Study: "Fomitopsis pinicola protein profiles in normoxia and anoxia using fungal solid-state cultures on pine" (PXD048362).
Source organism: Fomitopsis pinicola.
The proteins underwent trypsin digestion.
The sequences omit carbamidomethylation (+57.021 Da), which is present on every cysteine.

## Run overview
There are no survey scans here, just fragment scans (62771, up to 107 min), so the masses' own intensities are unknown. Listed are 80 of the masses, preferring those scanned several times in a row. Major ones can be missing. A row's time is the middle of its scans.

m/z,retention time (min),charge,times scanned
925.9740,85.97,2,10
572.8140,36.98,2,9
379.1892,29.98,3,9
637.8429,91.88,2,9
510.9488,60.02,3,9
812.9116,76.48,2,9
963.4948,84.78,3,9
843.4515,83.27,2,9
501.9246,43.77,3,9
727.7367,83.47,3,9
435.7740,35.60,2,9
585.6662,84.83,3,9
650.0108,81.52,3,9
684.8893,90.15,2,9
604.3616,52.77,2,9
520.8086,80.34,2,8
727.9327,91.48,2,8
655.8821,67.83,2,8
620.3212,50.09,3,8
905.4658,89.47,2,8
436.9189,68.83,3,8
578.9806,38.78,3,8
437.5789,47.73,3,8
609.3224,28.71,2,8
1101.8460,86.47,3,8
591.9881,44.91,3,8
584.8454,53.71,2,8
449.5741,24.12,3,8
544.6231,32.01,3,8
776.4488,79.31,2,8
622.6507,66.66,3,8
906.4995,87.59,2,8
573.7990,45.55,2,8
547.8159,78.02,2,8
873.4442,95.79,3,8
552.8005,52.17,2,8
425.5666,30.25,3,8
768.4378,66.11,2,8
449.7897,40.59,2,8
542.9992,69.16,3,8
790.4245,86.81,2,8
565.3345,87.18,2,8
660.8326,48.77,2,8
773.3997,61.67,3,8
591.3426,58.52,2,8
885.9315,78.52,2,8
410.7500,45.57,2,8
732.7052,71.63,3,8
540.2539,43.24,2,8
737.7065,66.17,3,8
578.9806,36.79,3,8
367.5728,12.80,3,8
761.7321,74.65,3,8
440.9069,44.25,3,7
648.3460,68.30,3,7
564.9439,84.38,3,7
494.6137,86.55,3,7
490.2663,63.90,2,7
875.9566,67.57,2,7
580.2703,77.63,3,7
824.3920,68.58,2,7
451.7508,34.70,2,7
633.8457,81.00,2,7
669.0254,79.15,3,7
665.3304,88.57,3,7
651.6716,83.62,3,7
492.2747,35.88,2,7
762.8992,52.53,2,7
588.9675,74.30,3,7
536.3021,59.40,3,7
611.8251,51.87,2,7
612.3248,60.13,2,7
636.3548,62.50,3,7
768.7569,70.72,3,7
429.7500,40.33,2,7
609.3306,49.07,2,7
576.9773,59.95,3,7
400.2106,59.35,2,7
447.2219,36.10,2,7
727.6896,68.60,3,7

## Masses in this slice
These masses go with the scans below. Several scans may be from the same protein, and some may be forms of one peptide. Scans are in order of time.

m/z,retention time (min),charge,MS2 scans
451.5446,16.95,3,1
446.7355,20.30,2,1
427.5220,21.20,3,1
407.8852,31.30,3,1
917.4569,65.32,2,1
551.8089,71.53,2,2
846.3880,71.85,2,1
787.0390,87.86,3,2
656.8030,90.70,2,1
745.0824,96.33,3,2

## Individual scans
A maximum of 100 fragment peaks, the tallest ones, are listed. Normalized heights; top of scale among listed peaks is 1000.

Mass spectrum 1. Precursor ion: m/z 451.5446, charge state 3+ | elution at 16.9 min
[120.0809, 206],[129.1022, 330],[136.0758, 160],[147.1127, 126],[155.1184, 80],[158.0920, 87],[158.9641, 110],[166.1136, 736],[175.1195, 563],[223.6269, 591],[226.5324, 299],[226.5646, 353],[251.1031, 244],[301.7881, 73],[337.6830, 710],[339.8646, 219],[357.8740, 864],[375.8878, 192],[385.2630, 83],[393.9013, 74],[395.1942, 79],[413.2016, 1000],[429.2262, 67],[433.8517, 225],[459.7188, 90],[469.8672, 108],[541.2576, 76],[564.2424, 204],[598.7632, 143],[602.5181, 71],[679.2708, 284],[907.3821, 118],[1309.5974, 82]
First choice: DYREDVEDRR, confident, 99%
From: Squalene synthase (FOMPIDRAFT_1023447, S8ED48, Fomitopsis schrenkii)
Explained peaks: {"y1": 175.12, "y2++": 166.11, "y3++": 223.63, "y5++": 337.68, "y6++": 395.19, "y7++": 459.72, "y9+++": 413.20, "b4": 564.24, "b5": 679.27, "b7": 907.38, "y1-NH3": 158.09, "y3-NH3": 429.23, "a2": 251.10, "imm. Y": 136.08}

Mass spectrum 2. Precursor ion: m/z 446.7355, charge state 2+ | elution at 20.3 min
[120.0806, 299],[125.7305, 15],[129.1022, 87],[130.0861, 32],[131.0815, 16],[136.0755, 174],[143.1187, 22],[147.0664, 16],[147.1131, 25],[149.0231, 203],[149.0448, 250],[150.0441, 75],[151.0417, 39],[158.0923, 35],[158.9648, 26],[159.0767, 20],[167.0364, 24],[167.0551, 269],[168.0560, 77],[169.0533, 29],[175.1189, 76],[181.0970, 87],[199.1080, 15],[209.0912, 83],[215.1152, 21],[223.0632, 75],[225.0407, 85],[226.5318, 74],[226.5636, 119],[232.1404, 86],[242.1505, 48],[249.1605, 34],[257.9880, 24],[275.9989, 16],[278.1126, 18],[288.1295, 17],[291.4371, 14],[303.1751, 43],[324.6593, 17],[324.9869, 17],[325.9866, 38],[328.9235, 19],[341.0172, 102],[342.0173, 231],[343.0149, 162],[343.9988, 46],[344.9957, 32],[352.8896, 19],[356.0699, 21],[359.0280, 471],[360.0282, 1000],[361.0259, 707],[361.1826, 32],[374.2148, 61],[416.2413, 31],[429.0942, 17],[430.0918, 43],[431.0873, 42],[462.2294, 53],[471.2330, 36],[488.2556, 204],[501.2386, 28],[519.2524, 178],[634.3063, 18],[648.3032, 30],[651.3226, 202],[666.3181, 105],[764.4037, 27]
First choice: AGLYNAAGR, confident, 99%
From: tripeptidyl-peptidase II (FOMPIDRAFT_1051112, S8E120, Fomitopsis schrenkii)
Explained peaks: {"y1": 175.12, "y2": 232.14, "y3": 303.18, "y4": 374.21, "y5": 488.26, "y6": 651.32, "y7": 764.40, "b3": 242.15, "b5": 519.25, "y1-NH3": 158.09, "y2-NH3": 215.12, "y5-NH3": 471.23, "b5-H2O": 501.24, "imm. Y": 136.08}

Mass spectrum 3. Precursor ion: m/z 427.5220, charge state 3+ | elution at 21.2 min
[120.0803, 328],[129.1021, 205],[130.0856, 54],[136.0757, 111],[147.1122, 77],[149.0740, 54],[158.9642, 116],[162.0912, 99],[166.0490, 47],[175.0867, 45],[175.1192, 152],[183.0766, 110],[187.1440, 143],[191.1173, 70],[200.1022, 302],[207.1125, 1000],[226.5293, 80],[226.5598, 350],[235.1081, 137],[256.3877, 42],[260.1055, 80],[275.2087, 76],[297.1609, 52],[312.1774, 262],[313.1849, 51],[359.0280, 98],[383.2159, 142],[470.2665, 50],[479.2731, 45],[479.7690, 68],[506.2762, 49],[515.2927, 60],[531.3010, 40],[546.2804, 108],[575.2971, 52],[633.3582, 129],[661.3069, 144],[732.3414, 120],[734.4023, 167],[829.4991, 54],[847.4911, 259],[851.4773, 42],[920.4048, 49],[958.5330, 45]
First choice: MQTGMADYAHR, confident, 99%
From: Squalene synthase (FOMPIDRAFT_1023447, S8ED48, Fomitopsis schrenkii)
Explained peaks: {"y1": 175.12, "y2": 312.18, "y3": 383.22, "y4": 546.28, "y5": 661.31, "y6": 732.34, "y8": 920.40, "b2": 260.11, "imm. Y": 136.08}

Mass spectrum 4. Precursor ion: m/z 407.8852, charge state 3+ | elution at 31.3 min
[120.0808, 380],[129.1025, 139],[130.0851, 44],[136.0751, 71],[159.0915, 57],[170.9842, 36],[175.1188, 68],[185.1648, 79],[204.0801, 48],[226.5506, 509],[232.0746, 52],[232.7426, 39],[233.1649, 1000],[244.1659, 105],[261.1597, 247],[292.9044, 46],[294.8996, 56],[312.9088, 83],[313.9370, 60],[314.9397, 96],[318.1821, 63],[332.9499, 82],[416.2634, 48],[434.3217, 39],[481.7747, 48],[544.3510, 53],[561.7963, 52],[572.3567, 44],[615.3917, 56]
First choice: VCAEFAKLGAR, confident, 99%
From: tripeptidyl-peptidase II (FOMPIDRAFT_1051112, S8E120, Fomitopsis schrenkii)
Explained peaks: {"y1": 175.12, "y4": 416.26, "y5": 544.35, "y6": 615.39, "y9++": 481.77, "y10++": 561.80, "imm. F": 120.08}

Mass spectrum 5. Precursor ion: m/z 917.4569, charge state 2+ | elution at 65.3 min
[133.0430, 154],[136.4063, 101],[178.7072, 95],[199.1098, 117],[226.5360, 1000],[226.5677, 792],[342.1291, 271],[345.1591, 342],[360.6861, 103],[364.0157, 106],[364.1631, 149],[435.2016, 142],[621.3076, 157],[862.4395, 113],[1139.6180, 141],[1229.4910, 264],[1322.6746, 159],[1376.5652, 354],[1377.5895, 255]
First choice: AVPEDPSYLQISVACGK, probable, 90%
From: Squalene synthase (FOMPIDRAFT_1023447, S8ED48, Fomitopsis schrenkii)
Explained peaks: {"y3": 364.16, "y4": 435.20, "y6": 621.31, "y8": 862.44, "y12": 1322.67, "imm. C(cam)": 133.04}

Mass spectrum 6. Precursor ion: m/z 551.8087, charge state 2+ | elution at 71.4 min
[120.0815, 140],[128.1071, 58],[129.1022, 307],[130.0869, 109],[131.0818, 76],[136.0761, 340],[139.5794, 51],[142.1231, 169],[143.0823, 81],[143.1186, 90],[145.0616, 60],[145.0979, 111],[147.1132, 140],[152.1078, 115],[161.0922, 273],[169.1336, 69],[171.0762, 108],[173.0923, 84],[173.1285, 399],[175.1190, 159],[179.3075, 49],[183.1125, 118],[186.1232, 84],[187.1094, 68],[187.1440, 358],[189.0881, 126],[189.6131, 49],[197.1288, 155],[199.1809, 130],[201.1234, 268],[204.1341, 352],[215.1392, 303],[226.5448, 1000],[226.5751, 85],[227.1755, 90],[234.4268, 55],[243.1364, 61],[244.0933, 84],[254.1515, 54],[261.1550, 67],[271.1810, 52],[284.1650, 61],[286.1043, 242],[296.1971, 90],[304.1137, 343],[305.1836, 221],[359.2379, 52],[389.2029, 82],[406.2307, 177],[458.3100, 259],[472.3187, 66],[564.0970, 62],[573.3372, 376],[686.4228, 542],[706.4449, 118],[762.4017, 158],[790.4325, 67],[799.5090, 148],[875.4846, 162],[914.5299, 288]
First choice: TSDILDVIAR, confident, 99%
From: Kynureninase (BNA5, S8EM43, Fomitopsis schrenkii)
Explained peaks: {"y1": 175.12, "y3": 359.24, "y4": 458.31, "y5": 573.34, "y6": 686.42, "y7": 799.51, "y8": 914.53, "b2": 189.09, "b3": 304.11, "b2-H2O": 171.08, "b3-H2O": 286.10, "a2": 161.09}

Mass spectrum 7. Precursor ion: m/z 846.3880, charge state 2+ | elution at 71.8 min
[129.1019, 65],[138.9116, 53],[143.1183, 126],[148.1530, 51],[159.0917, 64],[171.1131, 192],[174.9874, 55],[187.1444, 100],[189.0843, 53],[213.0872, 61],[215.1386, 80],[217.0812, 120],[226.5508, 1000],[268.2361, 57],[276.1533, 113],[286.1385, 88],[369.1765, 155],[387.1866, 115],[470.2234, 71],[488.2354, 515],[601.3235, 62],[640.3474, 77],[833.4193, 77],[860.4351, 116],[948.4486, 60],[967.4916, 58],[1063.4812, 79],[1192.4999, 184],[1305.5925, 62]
First choice: GLDTIEDDMTLPDEK, confident, 99%
From: Squalene synthase (FOMPIDRAFT_1023447, S8ED48, Fomitopsis schrenkii)
Explained peaks: {"y2": 276.15, "y4": 488.24, "y5": 601.32, "y7": 833.42, "y8": 948.45, "y9": 1063.48, "y10": 1192.50, "y11": 1305.59, "b2": 171.11, "b3": 286.14, "b4": 387.19, "y1-H2O": 129.10, "y4-H2O": 470.22, "b4-H2O": 369.18, "a2": 143.12, "internal TI-CO": 187.14, "internal PD": 213.09, "internal TI": 215.14, "internal DT": 217.08}

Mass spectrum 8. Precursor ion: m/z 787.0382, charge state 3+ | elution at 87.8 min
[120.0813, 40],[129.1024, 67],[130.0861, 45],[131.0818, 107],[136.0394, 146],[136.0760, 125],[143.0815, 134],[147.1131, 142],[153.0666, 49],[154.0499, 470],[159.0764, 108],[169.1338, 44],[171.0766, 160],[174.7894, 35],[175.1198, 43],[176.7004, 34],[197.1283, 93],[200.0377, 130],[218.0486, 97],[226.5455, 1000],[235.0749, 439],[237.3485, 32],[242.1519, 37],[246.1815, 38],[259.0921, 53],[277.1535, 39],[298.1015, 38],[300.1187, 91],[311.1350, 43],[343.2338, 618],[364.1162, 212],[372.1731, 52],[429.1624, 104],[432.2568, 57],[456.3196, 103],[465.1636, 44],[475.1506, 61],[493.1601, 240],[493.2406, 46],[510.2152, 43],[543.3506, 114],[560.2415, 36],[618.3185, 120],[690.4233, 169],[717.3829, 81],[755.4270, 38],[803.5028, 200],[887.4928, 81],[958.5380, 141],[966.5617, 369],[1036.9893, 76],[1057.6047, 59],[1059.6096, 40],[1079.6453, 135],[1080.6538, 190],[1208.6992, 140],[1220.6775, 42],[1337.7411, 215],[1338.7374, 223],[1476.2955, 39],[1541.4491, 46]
First choice: SAEYDLYCHYVAGLVGEGLSR, probable, 90%
From: Squalene synthase (FOMPIDRAFT_1023447, S8ED48, Fomitopsis schrenkii)
Explained peaks: {"y1": 175.12, "y4": 432.26, "y6": 618.32, "y7": 717.38, "y9": 887.49, "y10": 958.54, "y11": 1057.60, "y12": 1220.68, "b2": 159.08, "a2": 131.08, "imm. Y": 136.08}
Looks chimeric with: SM[Oxidation]EEIYLFSLPVK/2 at m/z 786.41, with y1 147.11, b2 235.07, y2 246.18, y3 343.23, b3 364.12, y4 456.32, b4 493.16, y5 543.35, y6 690.42, y7 803.50, y8 966.56, y9 1079.65, y10 1208.70, y11 1337.74

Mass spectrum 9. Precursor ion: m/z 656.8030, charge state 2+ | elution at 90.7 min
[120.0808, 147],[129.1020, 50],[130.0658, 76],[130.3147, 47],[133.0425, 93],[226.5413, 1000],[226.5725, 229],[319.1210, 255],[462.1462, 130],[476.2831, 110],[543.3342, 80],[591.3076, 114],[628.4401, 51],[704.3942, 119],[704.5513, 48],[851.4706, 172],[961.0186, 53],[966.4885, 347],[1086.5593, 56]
First choice: CWDFLDLTSR, confident, 99%
From: Squalene synthase (FOMPIDRAFT_1023447, S8ED48, Fomitopsis schrenkii)
Explained peaks: {"y4": 476.28, "y5": 591.31, "y6": 704.39, "y7": 851.47, "y8": 966.49, "b3": 462.15, "a1": 133.04, "a2": 319.12, "imm. F": 120.08}

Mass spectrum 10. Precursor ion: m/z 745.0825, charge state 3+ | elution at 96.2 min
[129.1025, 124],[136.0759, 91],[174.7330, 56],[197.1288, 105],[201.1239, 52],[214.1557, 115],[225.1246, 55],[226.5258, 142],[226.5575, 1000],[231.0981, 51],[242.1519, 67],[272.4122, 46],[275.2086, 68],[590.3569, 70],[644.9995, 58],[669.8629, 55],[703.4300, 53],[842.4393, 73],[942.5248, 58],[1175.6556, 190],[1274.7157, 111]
First choice: QLLVEYNVVTEELLSLDKK, probable, 90%
From: Squalene synthase (FOMPIDRAFT_1023447, S8ED48, Fomitopsis schrenkii)
Explained peaks: {"y2": 275.21, "y5": 590.36, "y6": 703.43, "y10": 1175.66, "y11": 1274.72, "b2": 242.15, "y1-H2O": 129.10, "b2-NH3": 225.12, "b7-H2O": 842.44, "a2": 214.16, "imm. Y": 136.08}

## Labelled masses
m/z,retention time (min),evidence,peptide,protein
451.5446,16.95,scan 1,DYREDVEDRR,Squalene synthase (S8ED48)
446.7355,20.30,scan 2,AGLYNAAGR,tripeptidyl-peptidase II (S8E120)
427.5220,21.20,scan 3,MQTGMADYAHR,Squalene synthase (S8ED48)
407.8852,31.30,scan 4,VCAEFAKLGAR,tripeptidyl-peptidase II (S8E120)
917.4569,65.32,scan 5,AVPEDPSYLQISVACGK,Squalene synthase (S8ED48)
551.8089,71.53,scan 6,TSDILDVIAR,BNA5
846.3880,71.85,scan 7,GLDTIEDDMTLPDEK,Squalene synthase (S8ED48)
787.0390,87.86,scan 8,SAEYDLYCHYVAGLVGEGLSR,Squalene synthase (S8ED48)
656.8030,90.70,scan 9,CWDFLDLTSR,Squalene synthase (S8ED48)
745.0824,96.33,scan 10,QLLVEYNVVTEELLSLDKK,Squalene synthase (S8ED48)

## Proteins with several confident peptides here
- Scans 1, 3, 5, 7, 8, 9 and 10: 7 peptides of Squalene synthase (FOMPIDRAFT_1023447, S8ED48, Fomitopsis schrenkii). These scans cover residues 52-61, 87-101, 131-149, 161-171, 183-203, 237-246 and 377-393 of its 498 residues.
- Scans 2 and 4: 2 peptides of tripeptidyl-peptidase II (FOMPIDRAFT_1051112, S8E120, Fomitopsis schrenkii). These scans cover residues 394-404 and 499-507 of its 620 residues.